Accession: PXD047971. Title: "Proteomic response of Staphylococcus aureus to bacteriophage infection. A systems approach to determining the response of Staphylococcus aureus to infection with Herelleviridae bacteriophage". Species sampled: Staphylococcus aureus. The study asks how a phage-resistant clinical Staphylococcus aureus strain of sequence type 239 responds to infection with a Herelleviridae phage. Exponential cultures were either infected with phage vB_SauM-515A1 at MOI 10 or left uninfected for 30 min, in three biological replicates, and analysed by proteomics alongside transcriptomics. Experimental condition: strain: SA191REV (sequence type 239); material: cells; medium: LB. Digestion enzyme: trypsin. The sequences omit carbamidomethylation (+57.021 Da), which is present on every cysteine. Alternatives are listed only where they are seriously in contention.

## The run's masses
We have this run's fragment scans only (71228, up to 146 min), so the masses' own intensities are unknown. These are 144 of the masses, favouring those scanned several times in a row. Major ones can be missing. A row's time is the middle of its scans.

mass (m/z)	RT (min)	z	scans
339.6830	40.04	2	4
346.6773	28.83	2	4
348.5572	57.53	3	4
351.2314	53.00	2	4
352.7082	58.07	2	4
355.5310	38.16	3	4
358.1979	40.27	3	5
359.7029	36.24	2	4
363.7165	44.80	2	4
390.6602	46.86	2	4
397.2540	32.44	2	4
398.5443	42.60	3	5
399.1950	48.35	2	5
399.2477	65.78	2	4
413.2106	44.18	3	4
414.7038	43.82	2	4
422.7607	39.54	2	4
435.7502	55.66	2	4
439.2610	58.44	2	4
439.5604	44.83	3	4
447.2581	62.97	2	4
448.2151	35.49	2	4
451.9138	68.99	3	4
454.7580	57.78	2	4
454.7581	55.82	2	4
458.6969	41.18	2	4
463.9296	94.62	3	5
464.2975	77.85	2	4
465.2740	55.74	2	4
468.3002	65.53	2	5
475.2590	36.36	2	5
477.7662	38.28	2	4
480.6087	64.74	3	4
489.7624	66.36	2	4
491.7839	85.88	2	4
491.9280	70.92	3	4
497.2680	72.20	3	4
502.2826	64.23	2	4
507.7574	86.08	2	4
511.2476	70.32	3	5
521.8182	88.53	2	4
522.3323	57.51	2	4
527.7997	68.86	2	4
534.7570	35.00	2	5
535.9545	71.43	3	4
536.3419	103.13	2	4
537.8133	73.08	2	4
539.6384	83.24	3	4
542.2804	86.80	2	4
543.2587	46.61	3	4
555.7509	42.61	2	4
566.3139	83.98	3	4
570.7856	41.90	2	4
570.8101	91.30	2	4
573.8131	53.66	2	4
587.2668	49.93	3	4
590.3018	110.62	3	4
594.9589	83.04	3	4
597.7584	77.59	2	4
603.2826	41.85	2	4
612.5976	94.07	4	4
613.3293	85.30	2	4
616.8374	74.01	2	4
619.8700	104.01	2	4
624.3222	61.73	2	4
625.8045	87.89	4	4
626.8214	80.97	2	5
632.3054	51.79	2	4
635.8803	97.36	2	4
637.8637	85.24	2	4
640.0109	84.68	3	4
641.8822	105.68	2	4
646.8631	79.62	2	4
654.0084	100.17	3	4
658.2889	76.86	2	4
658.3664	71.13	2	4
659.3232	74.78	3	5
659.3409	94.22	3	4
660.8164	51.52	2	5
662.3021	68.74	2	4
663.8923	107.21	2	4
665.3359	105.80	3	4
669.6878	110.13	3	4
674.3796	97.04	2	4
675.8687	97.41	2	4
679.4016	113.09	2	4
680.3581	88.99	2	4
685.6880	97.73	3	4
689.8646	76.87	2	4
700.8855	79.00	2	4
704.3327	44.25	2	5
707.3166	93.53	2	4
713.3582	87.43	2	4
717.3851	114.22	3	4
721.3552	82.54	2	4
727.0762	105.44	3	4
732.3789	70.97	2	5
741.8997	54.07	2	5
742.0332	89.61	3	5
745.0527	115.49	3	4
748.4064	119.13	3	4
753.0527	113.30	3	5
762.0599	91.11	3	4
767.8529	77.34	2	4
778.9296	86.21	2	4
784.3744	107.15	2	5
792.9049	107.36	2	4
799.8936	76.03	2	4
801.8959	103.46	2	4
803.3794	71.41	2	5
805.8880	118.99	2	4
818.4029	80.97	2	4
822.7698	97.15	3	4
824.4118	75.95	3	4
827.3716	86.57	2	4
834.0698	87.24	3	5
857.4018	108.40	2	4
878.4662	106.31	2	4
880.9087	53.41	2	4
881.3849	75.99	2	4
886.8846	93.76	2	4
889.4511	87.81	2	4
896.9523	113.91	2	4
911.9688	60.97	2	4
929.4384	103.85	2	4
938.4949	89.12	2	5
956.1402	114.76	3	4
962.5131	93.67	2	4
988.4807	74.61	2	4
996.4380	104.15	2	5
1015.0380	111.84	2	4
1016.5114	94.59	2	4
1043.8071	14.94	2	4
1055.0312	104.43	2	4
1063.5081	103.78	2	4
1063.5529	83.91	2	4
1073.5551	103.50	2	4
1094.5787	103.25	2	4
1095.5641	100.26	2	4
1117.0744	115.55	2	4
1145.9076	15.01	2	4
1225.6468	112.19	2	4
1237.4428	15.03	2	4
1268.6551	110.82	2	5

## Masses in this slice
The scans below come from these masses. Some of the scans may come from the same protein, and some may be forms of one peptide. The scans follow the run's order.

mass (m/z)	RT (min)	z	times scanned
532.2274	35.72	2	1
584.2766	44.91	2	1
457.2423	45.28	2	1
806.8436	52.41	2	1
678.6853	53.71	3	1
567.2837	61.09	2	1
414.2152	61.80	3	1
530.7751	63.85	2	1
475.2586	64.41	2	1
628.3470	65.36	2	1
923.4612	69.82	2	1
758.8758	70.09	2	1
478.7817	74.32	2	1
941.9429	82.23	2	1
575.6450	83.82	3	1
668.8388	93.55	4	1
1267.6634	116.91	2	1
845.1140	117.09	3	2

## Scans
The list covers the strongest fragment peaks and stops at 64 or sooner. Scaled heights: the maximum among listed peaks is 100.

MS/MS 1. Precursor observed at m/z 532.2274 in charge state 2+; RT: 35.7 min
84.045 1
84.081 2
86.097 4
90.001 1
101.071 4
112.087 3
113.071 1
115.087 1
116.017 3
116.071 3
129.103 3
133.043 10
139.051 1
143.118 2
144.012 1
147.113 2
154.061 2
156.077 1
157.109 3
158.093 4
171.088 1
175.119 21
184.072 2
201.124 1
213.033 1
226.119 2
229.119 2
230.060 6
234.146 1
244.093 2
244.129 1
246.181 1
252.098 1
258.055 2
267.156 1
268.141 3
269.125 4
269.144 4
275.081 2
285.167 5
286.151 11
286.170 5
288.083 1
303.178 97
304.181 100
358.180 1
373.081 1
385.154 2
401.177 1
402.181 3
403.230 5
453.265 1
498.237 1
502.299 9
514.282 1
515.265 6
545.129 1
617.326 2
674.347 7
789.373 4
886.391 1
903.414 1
Best match: CNDGDVVER (confidence 0.99)
Source protein: DNA topoisomerase 1 (topA, Q06AK7)
Fragment assignments:
mz,ion
175.12,y1
286.15,y2-H2O
133.04,a1
502.30,y4
674.35,y6
403.23,y3
789.37,y7
158.09,y1-NH3
112.09,R-NH3 immonium
157.11,y1-H2O
258.06,b2-NH3
275.08,b2
617.33,y5
373.08,b3-NH3
903.41,y8
84.05,E-H2O immonium
288.08,int DGD
886.39,y8-NH3
545.13,b5-NH3

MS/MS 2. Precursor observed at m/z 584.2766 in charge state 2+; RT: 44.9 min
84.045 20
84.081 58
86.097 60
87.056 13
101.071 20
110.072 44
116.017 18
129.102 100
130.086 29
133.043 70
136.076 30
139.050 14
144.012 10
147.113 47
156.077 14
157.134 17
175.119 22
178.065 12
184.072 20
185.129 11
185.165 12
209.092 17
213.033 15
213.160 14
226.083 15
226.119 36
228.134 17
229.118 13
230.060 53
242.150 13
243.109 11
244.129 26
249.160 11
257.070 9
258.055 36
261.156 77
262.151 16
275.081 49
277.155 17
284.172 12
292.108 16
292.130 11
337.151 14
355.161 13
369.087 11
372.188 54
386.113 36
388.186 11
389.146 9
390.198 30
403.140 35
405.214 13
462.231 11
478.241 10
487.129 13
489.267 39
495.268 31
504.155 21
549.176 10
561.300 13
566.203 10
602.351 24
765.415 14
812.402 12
Best match: CNQYLVENK (confidence 0.99)
Source protein: DNA topoisomerase 1 (topA, Q06AK7)
Fragment assignments:
mz,ion
129.10,y1-H2O
261.16,y2
133.04,a1
86.10,L/I immonium
84.08,K-NH3 immonium
372.19,y3-H2O
275.08,b2
147.11,y1
489.27,y4
258.06,b2-NH3
386.11,b3-NH3
403.14,b3
136.08,Y immonium
390.20,y3
130.09,y1-NH3
244.13,y2-NH3
602.35,y5
84.05,E-H2O immonium
101.07,Q immonium
277.16,int YL
765.42,y6
213.16,int LV
229.12,int VE
405.21,int QYL
87.06,N immonium
185.17,int LV-CO
292.13,int QY
249.16,int YL-CO
243.11,int NQ
566.20,b4
549.18,b4-NH3
257.07,b2-H2O

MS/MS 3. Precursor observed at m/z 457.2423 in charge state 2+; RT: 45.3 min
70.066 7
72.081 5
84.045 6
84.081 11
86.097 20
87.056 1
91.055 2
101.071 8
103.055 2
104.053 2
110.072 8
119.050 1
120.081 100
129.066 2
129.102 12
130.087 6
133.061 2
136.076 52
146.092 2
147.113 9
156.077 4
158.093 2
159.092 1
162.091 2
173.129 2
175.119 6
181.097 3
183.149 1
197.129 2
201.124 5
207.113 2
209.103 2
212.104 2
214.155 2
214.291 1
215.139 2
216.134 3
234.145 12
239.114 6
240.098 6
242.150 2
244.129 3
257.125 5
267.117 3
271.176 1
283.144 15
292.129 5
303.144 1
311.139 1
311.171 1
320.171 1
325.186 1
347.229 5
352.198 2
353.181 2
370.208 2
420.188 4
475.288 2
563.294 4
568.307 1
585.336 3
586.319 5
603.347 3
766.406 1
Best match: FYQQLSK (confidence 0.99)
Source protein: D-glycerate dehydrogenase (D7S40_00145, A0A641A9L1)
Fragment assignments:
mz,ion
120.08,F immonium
136.08,Y immonium
86.10,L/I immonium
283.14,a2
129.10,y1-H2O
234.15,y2
84.08,K-NH3 immonium
147.11,y1
101.07,Q immonium
130.09,y1-NH3
84.05,Q-NH3 immonium
347.23,y3
257.13,int QQ
586.32,y5-NH3
292.13,int YQ
201.12,int LS
420.19,int YQQ
585.34,y5-H2O
216.13,y2-H2O
603.35,y5
475.29,y4
173.13,int LS-CO
370.21,int QQL
214.16,int QL-CO
242.15,int QL
766.41,y6
311.14,b2

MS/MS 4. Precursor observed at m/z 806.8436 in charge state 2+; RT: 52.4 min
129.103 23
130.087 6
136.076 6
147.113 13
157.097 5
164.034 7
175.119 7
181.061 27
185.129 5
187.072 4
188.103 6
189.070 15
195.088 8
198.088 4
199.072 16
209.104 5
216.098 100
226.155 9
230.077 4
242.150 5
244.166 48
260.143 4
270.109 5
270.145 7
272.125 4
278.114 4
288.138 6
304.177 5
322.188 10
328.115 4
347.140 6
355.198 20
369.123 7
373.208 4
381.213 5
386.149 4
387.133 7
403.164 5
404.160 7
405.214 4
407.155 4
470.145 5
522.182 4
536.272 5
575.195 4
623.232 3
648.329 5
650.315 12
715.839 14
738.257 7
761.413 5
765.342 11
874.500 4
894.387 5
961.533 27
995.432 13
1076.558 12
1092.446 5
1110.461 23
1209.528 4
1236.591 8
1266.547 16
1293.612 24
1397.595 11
Best match: SQMGVDTEDNYEPK (confidence 0.99)
Source protein: DNA topoisomerase 1 (topA, Q06AK7)
Fragment assignments:
mz,ion
216.10,b2
244.17,y2
129.10,y1-H2O
1110.46,y9
355.20,y3-H2O
1266.55,y11
199.07,b2-NH3
189.07,int MG
995.43,y8
147.11,y1
650.32,y5
1397.60,y12
765.34,y6
226.16,y2-H2O
387.13,b4-NH3
404.16,b4
136.08,Y immonium
347.14,b3
188.10,a2
130.09,y1-NH3
288.14,int MGV
536.27,y4
894.39,y7
1092.45,y9-H2O
157.10,int GV
403.16,int MGVD
373.21,y3
522.18,int EDNY
386.15,b4-H2O
198.09,b2-H2O
230.08,int DN
407.16,int NYE
278.11,int NY
272.13,int GVD
1209.53,y10

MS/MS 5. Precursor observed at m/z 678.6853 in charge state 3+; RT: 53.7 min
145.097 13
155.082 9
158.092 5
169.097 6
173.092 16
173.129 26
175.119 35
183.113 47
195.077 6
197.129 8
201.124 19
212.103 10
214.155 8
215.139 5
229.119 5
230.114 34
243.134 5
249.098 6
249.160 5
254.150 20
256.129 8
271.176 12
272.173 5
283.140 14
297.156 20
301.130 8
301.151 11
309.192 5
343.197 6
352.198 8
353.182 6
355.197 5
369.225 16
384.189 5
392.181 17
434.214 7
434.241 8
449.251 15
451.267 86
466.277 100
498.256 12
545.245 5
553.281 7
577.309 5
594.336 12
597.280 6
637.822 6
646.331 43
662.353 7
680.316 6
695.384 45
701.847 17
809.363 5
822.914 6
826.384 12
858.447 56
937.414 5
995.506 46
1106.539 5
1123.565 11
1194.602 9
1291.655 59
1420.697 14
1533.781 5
Best match: VTATQIEPAQHYTQPPPR (confidence 0.99)
Source protein: DNA topoisomerase 1 (topA, Q06AK7)
Fragment assignments:
mz,ion
466.28,y4
1291.66,y11
858.45,y7
183.11,b2-H2O
995.51,y8
695.38,y6
646.33,y11^2+
175.12,y1
230.11,int TQ
173.13,a2
254.15,b3-H2O
297.16,int PAQ
201.12,b2
701.85,y12-H2O^2+
369.23,y3
173.09,int TA
449.25,y4-NH3
1420.70,y12
283.14,int ATQ-H2O
145.10,int TA-CO
594.34,y5
498.26,y8^2+
1123.57,y9
301.15,int ATQ
212.10,int TQ-H2O
155.08,int TA-H2O
1194.60,y10
352.20,y3-NH3
301.13,int HY
553.28,y9-H2O^2+
434.21,int PAQH
597.28,int PAQHY
822.91,y14-NH3^2+
169.10,int PA
637.82,y11-NH3^2+
343.20,int TQI
243.13,int IE
158.09,y1-NH3
272.17,y2
577.31,y5-NH3
215.14,int IE-CO
355.20,b4-H2O
1106.54,y9-NH3
1533.78,y13

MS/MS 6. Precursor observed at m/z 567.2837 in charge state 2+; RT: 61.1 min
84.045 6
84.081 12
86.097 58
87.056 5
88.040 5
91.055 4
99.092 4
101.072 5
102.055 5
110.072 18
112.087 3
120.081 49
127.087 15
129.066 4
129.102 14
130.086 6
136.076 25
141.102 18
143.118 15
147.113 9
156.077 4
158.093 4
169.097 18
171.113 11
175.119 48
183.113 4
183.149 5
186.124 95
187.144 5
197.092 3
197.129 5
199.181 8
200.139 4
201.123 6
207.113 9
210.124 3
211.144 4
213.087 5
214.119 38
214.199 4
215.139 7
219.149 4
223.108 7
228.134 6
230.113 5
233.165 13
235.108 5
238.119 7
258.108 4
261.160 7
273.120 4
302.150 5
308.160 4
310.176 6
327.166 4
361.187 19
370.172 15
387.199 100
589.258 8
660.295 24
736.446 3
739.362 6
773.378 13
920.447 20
Best match: NVFLASDPDR (confidence 0.99)
Source protein: DNA topoisomerase 1 (topA, Q06AK7)
Fragment assignments:
mz,ion
387.20,y3
186.12,a2
86.10,L/I immonium
120.08,F immonium
175.12,y1
214.12,b2
660.30,y6
920.45,y8
361.19,b3
370.17,y3-NH3
773.38,y7
233.17,int FL-CO
589.26,y5
261.16,int FL
88.04,D immonium
87.06,a1
213.09,int DP
158.09,y1-NH3
273.12,y2-NH3
197.09,b2-NH3
112.09,R-NH3 immonium

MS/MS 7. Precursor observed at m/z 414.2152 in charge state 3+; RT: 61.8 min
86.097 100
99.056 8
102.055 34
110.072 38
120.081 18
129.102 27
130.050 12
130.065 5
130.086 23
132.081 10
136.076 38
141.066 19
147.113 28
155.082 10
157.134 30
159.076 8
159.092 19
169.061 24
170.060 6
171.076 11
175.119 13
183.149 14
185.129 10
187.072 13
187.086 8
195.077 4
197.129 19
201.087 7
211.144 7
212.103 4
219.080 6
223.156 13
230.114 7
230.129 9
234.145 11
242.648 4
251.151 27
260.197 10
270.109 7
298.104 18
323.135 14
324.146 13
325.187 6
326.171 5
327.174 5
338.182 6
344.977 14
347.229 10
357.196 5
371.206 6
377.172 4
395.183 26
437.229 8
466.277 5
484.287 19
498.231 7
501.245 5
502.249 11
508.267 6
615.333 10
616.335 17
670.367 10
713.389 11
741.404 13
Best match: EGEAIAWHLSK (confidence 0.99)
Source protein: DNA topoisomerase 1 (topA, Q06AK7)
Fragment assignments:
mz,ion
86.10,L/I immonium
110.07,H immonium
102.06,a1
157.13,int AI-CO
147.11,y1
129.10,y1-H2O
251.15,int HL
395.18,int AWH
169.06,b2-H2O
130.09,y1-NH3
484.29,y4
159.09,W immonium
298.10,b3-H2O
324.15,int WH
223.16,int HL-CO
187.07,b2
741.40,y6
234.15,y2
185.13,int AI
347.23,y3
670.37,y5
437.23,int WHL
159.08,a2
201.09,int EA
508.27,int IAWH
338.18,int HLS
371.21,y6^2+
327.17,y5-NH3^2+
466.28,y4-H2O
242.65,y4^2+

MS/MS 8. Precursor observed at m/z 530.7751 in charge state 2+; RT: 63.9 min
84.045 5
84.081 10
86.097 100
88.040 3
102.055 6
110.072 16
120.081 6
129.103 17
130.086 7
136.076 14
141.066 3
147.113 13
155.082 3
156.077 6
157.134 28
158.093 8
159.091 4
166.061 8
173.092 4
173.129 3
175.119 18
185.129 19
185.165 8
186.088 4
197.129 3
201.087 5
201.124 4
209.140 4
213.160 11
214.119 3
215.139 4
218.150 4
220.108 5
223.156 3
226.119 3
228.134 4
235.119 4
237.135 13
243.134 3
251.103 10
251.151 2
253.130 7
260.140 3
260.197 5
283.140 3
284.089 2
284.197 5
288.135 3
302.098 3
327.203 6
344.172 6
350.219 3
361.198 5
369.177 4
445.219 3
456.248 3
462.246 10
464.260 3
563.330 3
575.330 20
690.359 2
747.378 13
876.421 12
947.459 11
Best match: IAEGDITWR (confidence 0.99)
Source protein: DNA topoisomerase 1 (topA, Q06AK7)
Fragment assignments:
mz,ion
86.10,L/I immonium
157.13,a2
575.33,y4
185.13,b2
175.12,y1
747.38,y6
876.42,y7
947.46,y8
462.25,y3
158.09,y1-NH3
102.06,E immonium
344.17,y2-NH3
361.20,y2
84.05,E-H2O immonium
201.09,int AE
173.09,int AE-CO
215.14,int IT
159.09,W immonium
88.04,D immonium
445.22,y3-NH3
260.14,int TW-CO
288.14,int TW
302.10,int EGD
197.13,int IT-H2O
284.09,int EGD-H2O
690.36,y5

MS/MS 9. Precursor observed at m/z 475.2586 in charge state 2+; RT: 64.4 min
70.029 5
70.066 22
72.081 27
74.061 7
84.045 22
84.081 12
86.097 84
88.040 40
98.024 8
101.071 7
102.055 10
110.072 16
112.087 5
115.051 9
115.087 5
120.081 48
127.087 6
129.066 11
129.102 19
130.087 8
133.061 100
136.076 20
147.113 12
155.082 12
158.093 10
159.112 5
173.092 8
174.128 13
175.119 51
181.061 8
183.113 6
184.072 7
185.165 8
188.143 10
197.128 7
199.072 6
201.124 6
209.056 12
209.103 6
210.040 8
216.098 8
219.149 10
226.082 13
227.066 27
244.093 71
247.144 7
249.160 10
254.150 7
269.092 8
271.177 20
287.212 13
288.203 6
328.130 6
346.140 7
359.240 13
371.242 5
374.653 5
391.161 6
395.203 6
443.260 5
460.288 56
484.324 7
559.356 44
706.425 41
Best match: DQFVTALR (confidence 0.99)
Source protein: D-glycerate dehydrogenase (D7S40_00145, A0A641A9L1)
Fragment assignments:
mz,ion
86.10,L/I immonium
244.09,b2
460.29,y4
175.12,y1
120.08,F immonium
559.36,y5
706.43,y6
88.04,a1
227.07,b2-NH3
72.08,V immonium
84.05,Q-NH3 immonium
271.18,y2-NH3
226.08,b2-H2O
359.24,y3
155.08,int TA-H2O
219.15,int FV-CO
158.09,y1-NH3
216.10,a2
173.09,int TA
247.14,int FV
101.07,Q immonium
74.06,T immonium
288.20,y2
183.11,int VT-H2O
201.12,int VT
391.16,b3
443.26,y4-NH3
112.09,R-NH3 immonium

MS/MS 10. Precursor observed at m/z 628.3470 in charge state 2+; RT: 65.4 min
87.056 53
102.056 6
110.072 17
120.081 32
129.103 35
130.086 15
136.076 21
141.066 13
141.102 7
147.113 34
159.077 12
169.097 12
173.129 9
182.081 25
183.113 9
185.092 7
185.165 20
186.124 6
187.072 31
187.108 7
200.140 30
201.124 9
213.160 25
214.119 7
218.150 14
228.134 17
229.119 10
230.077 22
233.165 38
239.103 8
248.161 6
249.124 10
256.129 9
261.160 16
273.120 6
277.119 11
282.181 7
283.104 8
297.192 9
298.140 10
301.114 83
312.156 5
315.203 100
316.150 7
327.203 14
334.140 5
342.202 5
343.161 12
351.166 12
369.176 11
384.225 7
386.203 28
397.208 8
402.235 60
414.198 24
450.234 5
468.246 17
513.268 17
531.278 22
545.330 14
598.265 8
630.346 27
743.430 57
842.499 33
Best match: ADNLVIVESPAK (confidence 0.99)
Source protein: DNA topoisomerase 1 (topA, Q06AK7)
Fragment assignments:
mz,ion
315.20,y3
301.11,b3
402.24,y4
743.43,y7
87.06,N immonium
129.10,y1-H2O
147.11,y1
842.50,y8
187.07,b2
200.14,y2-H2O
386.20,a4
630.35,y6
213.16,int LV
414.20,b4
531.28,y5
230.08,int DN
185.17,int LV-CO
513.27,b5
228.13,int NL
130.09,y1-NH3
218.15,y2
327.20,int NLV
169.10,int PA
343.16,int DNL
159.08,a2
229.12,int VE
298.14,int VES-H2O
297.19,y3-H2O
201.12,y2-NH3
256.13,int SPA
283.10,b3-H2O
316.15,int VES
185.09,int SP
141.10,int PA-CO
384.23,y4-H2O
273.12,a3
102.06,E immonium
342.20,int IVE

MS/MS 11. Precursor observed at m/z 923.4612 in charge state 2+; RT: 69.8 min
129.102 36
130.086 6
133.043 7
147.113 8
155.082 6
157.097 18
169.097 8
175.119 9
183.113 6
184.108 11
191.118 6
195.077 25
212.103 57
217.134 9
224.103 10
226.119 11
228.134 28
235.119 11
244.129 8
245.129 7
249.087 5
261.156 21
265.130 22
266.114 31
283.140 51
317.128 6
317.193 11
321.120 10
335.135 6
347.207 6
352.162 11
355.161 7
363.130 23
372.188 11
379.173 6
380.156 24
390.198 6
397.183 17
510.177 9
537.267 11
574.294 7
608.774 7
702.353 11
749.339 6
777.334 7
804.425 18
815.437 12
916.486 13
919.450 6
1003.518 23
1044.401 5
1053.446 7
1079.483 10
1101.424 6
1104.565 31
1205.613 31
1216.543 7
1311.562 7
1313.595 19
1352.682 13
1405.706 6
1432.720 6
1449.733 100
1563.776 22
Best match: NPANPFTTSTLQQEAAR (confidence 0.99)
Source protein: DNA topoisomerase 1 (topA, Q06AK7)
Fragment assignments:
mz,ion
1449.73,y13
212.10,b2
283.14,b3
1205.61,y11
1104.57,y10
266.11,b3-NH3
195.08,b2-NH3
380.16,b4-NH3
1003.52,y9
1563.78,y14
265.13,b3-H2O
397.18,b4
1352.68,y12
916.49,y8
815.44,y7
702.35,y6
184.11,a2
317.19,y3
217.13,int PF-CO
175.12,y1
169.10,int PA
574.29,y5
245.13,int PF
379.17,b4-H2O

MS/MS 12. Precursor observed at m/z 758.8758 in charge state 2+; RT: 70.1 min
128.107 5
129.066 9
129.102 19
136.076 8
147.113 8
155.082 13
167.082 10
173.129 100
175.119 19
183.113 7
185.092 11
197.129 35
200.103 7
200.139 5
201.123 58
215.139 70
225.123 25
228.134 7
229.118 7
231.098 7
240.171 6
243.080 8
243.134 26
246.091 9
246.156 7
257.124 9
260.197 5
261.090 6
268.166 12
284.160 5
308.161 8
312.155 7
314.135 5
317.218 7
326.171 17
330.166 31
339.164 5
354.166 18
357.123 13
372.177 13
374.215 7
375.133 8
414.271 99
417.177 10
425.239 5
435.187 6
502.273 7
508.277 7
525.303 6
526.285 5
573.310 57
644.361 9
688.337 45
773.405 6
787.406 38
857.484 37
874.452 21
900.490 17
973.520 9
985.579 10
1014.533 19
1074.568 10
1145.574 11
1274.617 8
Best match: EIEMNLVDAQQAR (confidence 0.99)
Source protein: DNA topoisomerase 1 (topA, Q06AK7)
Fragment assignments:
mz,ion
215.14,a2
573.31,y5
688.34,y6
787.41,y7
243.13,b2
225.12,b2-H2O
175.12,y1
1014.53,y9
354.17,b3-H2O
900.49,y8
357.12,int EMN-H2O
372.18,b3
1145.57,y10
375.13,int EMN
1274.62,y11
502.27,y4
374.22,y3
246.16,y2
Further peaks fit a co-eluting peptide: TVELTVTETEPGIK/2 at m/z 758.91, with y1 147.11, b2 201.12, y2 260.20, y3 317.22, b3 330.17, y4 414.27, y6 644.36, y7 773.41, y8 874.45, y9 973.52, y10 1074.57

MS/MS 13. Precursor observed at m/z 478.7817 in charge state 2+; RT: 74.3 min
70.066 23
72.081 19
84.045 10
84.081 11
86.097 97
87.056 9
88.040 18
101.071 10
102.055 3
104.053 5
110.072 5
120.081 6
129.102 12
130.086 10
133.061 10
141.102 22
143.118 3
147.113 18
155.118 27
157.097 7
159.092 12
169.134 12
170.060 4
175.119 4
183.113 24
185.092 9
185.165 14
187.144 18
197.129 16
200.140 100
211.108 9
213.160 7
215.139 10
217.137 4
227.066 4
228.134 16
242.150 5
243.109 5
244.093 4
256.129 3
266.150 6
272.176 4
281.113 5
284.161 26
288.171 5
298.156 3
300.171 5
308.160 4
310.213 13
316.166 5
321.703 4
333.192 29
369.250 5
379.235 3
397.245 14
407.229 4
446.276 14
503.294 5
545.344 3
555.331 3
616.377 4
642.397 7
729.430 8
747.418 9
Best match: NISPVLWK (confidence 0.99)
Source protein: DNA topoisomerase 1 (topA, Q06AK7)
Fragment assignments:
mz,ion
200.14,a2
86.10,L/I immonium
333.19,y2
284.16,int SPV
70.07,P immonium
72.08,V immonium
147.11,y1
228.13,b2
197.13,int PV
397.25,int ISPV
446.28,y3
185.17,int VL-CO
310.21,int PVL
169.13,int PV-CO
159.09,W immonium
129.10,y1-H2O
84.08,K-NH3 immonium
130.09,y1-NH3
87.06,a1
185.09,int SP
211.11,b2-NH3
729.43,y6
157.10,int SP-CO
213.16,int VL
642.40,y5
266.15,int SPV-H2O
300.17,int LW
316.17,y2-NH3
272.18,int LW-CO
321.70,y5^2+
545.34,y4

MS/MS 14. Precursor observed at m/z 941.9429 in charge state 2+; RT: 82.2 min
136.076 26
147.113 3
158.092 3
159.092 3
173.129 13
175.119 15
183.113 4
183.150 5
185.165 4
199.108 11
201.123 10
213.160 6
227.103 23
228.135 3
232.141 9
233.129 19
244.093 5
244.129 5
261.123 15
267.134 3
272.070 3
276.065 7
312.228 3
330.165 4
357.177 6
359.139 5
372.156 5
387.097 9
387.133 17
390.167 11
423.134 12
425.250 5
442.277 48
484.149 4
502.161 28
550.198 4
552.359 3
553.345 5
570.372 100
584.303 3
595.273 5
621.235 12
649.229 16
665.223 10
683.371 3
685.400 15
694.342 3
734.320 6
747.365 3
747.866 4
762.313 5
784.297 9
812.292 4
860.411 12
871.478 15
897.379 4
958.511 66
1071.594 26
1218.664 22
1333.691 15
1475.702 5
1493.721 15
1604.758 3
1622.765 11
Best match: YPECDFISWDKPIGR (confidence 0.99)
Source protein: DNA topoisomerase 1 (topA, Q06AK7)
Fragment assignments:
mz,ion
570.37,y5
958.51,y8
442.28,y4
502.16,int PECD
1071.59,y9
136.08,Y immonium
227.10,int PE
1218.66,y10
233.13,a2
387.13,int PEC
649.23,int PECDF
1333.69,y11
685.40,y6
1493.72,y12
261.12,b2
175.12,y1
871.48,y7
173.13,int IS-CO
860.41,y14^2+
423.13,int CDF
199.11,int PE-CO
1622.77,y13
390.17,b3
201.12,int IS
665.22,b5
784.30,a6
232.14,y2
276.07,int CD
553.35,y5-NH3
762.31,int PECDFI
244.13,int DK
1475.70,y12-H2O
372.16,b3-H2O
425.25,y4-NH3
812.29,b6
747.87,y12^2+ isotope
183.11,int IS-H2O
550.20,b4
747.37,y12^2+
1604.76,y13-H2O
158.09,y1-NH3
159.09,W immonium

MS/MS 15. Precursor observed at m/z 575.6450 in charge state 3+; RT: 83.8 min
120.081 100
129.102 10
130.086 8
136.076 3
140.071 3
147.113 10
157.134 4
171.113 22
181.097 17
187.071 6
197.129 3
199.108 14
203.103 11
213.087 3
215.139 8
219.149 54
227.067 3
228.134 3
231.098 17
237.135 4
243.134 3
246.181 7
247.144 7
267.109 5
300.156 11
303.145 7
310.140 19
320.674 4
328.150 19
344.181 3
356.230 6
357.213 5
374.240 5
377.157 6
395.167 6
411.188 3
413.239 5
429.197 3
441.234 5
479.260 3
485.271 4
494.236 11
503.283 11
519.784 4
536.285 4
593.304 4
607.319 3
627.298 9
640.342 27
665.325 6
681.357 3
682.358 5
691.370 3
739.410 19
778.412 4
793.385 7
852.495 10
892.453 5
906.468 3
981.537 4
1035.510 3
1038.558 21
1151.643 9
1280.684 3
Best match: FVPTELGEIVHEQVK (confidence 0.99)
Source protein: DNA topoisomerase 1 (topA, Q06AK7)
Fragment assignments:
mz,ion
120.08,F immonium
219.15,a2
640.34,y5
171.11,int LG
1038.56,y9
739.41,y6
328.15,int PTE
310.14,int PTE-H2O
181.10,int PT-H2O
231.10,int TE
199.11,int PT
503.28,y4
300.16,int ELG
494.24,int VHEQ
203.10,int TE-CO
147.11,y1
852.50,y7
129.10,y1-H2O
627.30,int PTELGE
1151.64,y10
215.14,int EL-CO
130.09,y1-NH3
247.14,b2
246.18,y2
187.07,int GE
395.17,int HEQ
377.16,int HEQ-H2O
356.23,y3-H2O
267.11,int HE
441.23,int PTEL
374.24,y3
357.21,y3-NH3
413.24,int LGEI
485.27,y4-H2O
320.67,y5^2+
519.78,y9^2+
237.14,int VH
981.54,y8
243.13,int EL
344.18,int TEL
479.26,int EIVH
197.13,int VP
228.13,int QV
691.37,y12^2+
1280.68,y11
213.09,int TE-H2O
429.20,int ELGE

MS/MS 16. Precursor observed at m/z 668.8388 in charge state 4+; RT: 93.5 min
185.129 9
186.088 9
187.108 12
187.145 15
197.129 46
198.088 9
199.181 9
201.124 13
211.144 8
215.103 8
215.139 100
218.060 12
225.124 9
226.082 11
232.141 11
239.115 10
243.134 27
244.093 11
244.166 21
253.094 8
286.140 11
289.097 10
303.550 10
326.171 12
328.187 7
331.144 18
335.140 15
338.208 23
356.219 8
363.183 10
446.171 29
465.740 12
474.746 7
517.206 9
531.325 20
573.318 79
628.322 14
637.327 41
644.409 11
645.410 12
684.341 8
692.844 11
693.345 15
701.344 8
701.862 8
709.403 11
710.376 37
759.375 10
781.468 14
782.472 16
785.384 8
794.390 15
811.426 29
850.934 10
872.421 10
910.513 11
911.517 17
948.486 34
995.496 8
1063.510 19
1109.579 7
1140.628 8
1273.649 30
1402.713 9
Best match: EILACGLDVLANEPIDHTHPLMGR as its M+1 isotope (confidence 0.99)
Source protein: D-glycerate dehydrogenase (D7S40_00145, A0A641A9L1)
Fragment assignments:
mz,ion
215.14,a2
573.32,y5
637.33,y11^2+
710.38,y6
948.49,y8
1273.65,y11
446.17,int CGLD
811.43,y7
243.13,b2
338.21,b3-H2O
1063.51,y9
331.14,int CGL
693.35,y6-NH3
794.39,y14^2+
628.32,y11-H2O^2+
218.06,int CG
465.74,y8-H2O^2+
187.11,int DV-CO
326.17,int PID
244.09,int NE
286.14,int GLD
226.08,int NE-H2O
232.14,y2
692.84,y12-H2O^2+
289.10,int ACG
850.93,y15^2+
872.42,b8
239.12,int HT
363.18,y3
225.12,b2-H2O
185.13,int LA
186.09,int AN
785.38,y14-H2O^2+
211.14,int PI
356.22,b3
253.09,int DH
215.10,int DV
474.75,y8^2+
328.19,int LDV

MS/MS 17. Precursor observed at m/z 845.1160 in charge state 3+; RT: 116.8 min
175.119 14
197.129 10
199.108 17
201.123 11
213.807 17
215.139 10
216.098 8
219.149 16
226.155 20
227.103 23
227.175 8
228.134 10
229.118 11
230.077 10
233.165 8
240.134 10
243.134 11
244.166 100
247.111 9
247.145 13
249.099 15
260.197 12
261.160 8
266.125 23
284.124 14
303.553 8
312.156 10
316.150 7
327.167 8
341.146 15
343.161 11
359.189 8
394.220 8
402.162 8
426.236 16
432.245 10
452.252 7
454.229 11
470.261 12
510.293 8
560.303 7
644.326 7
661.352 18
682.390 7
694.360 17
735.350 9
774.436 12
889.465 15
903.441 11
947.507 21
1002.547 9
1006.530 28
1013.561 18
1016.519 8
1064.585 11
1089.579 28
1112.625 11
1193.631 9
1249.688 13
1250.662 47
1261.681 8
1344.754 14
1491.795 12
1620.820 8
Best match: FVASQMAPAILDTVSLDITQGDIK (confidence 0.99)
Source protein: DNA topoisomerase 1 (topA, Q06AK7)
Fragment assignments:
mz,ion
1089.58,y10
661.35,y6
219.15,a2
889.47,y8
247.15,b2
260.20,y2
774.44,y7
903.44,b9
240.13,int APA
432.25,y4
735.35,b7
1002.55,y9
1193.63,y23^2+
510.29,int PAILD
1016.52,b10
402.16,int TQGD
560.30,y5
316.15,int DTV
644.33,y6-NH3
Further peaks fit a co-eluting peptide: HQKPTQLNPEGGILETEAAIHVSNVQLLDPK/4 at m/z 844.95, with y2 244.17, b2 266.13, b3 394.22, b8 947.51, y9 1013.56, y10 1112.63, y11 1249.69

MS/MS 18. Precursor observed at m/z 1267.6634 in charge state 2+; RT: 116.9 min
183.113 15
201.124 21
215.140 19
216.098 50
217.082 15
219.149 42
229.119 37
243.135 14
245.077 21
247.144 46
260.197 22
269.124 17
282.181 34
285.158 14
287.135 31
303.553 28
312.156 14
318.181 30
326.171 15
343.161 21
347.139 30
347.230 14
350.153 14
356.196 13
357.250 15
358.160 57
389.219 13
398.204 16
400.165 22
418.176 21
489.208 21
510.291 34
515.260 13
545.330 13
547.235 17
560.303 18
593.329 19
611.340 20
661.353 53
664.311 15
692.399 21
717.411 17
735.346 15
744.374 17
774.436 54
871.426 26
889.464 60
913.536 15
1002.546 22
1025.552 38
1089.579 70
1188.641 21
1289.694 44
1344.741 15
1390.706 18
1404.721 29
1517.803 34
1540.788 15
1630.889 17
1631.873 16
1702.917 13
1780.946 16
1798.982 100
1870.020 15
Best match: FVASQMAPAILDTVSLDITQGDIK as its M+1 isotope (confidence 0.99)
Source protein: DNA topoisomerase 1 (topA, Q06AK7)
Fragment assignments:
mz,ion
1798.98,y17
1089.58,y10
889.46,y8
774.44,y7
661.35,y6
216.10,int SQ
247.14,b2
1289.69,y12
219.15,a2
229.12,int LD
1517.80,y14
282.18,int PAI
510.29,int PAILD
287.14,int ASQ
347.14,int SQM
318.18,b3
1404.72,y13
260.20,y2
1002.55,y9
201.12,int TV
1188.64,y11
418.18,int ASQM
611.34,int PAILDT
215.14,int IT
560.30,y5
1630.89,y15
269.12,int ASQ-H2O
735.35,b7
1870.02,y18
217.08,int DT
183.11,int TV-H2O
664.31,b6
515.26,b5-H2O

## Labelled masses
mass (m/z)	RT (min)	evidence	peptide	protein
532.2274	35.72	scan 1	CNDGDVVER	topA
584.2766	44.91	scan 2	CNQYLVENK	topA
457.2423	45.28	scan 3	FYQQLSK	D-glycerate dehydrogenase (A0A641A9L1)
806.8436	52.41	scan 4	SQMGVDTEDNYEPK	topA
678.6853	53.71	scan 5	VTATQIEPAQHYTQPPPR	topA
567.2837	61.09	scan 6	NVFLASDPDR	topA
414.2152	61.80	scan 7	EGEAIAWHLSK	topA
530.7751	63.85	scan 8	IAEGDITWR	topA
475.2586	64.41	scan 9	DQFVTALR	D-glycerate dehydrogenase (A0A641A9L1)
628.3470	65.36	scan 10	ADNLVIVESPAK	topA
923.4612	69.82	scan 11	NPANPFTTSTLQQEAAR	topA
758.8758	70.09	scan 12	EIEMNLVDAQQAR	topA
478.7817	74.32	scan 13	NISPVLWK	topA
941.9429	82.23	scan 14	YPECDFISWDKPIGR	topA
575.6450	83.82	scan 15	FVPTELGEIVHEQVK	topA
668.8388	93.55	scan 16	EILACGLDVLANEPIDHTHPLMGR as its M+1 isotope	D-glycerate dehydrogenase (A0A641A9L1)
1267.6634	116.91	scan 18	FVASQMAPAILDTVSLDITQGDIK as its M+1 isotope	topA
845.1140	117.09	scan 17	FVASQMAPAILDTVSLDITQGDIK	topA

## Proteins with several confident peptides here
- Scans 1, 2, 4, 5, 6, 7, 8, 10, 11, 12, 13, 14, 15, 17 and 18: 14 peptides of DNA topoisomerase 1 (topA, Q06AK7). These scans cover residues 2-13, 40-53, 76-96, 127-139, 149-156, 249-265, 376-399, 440-457, 498-512, 534-542, 620-628, 642-656 and 661-669 of its 689 residues.
- Scans 3, 9 and 16: 3 peptides of D-glycerate dehydrogenase (D7S40_00145, A0A641A9L1). These scans cover residues 14-20, 37-44 and 254-277 of its 319 residues.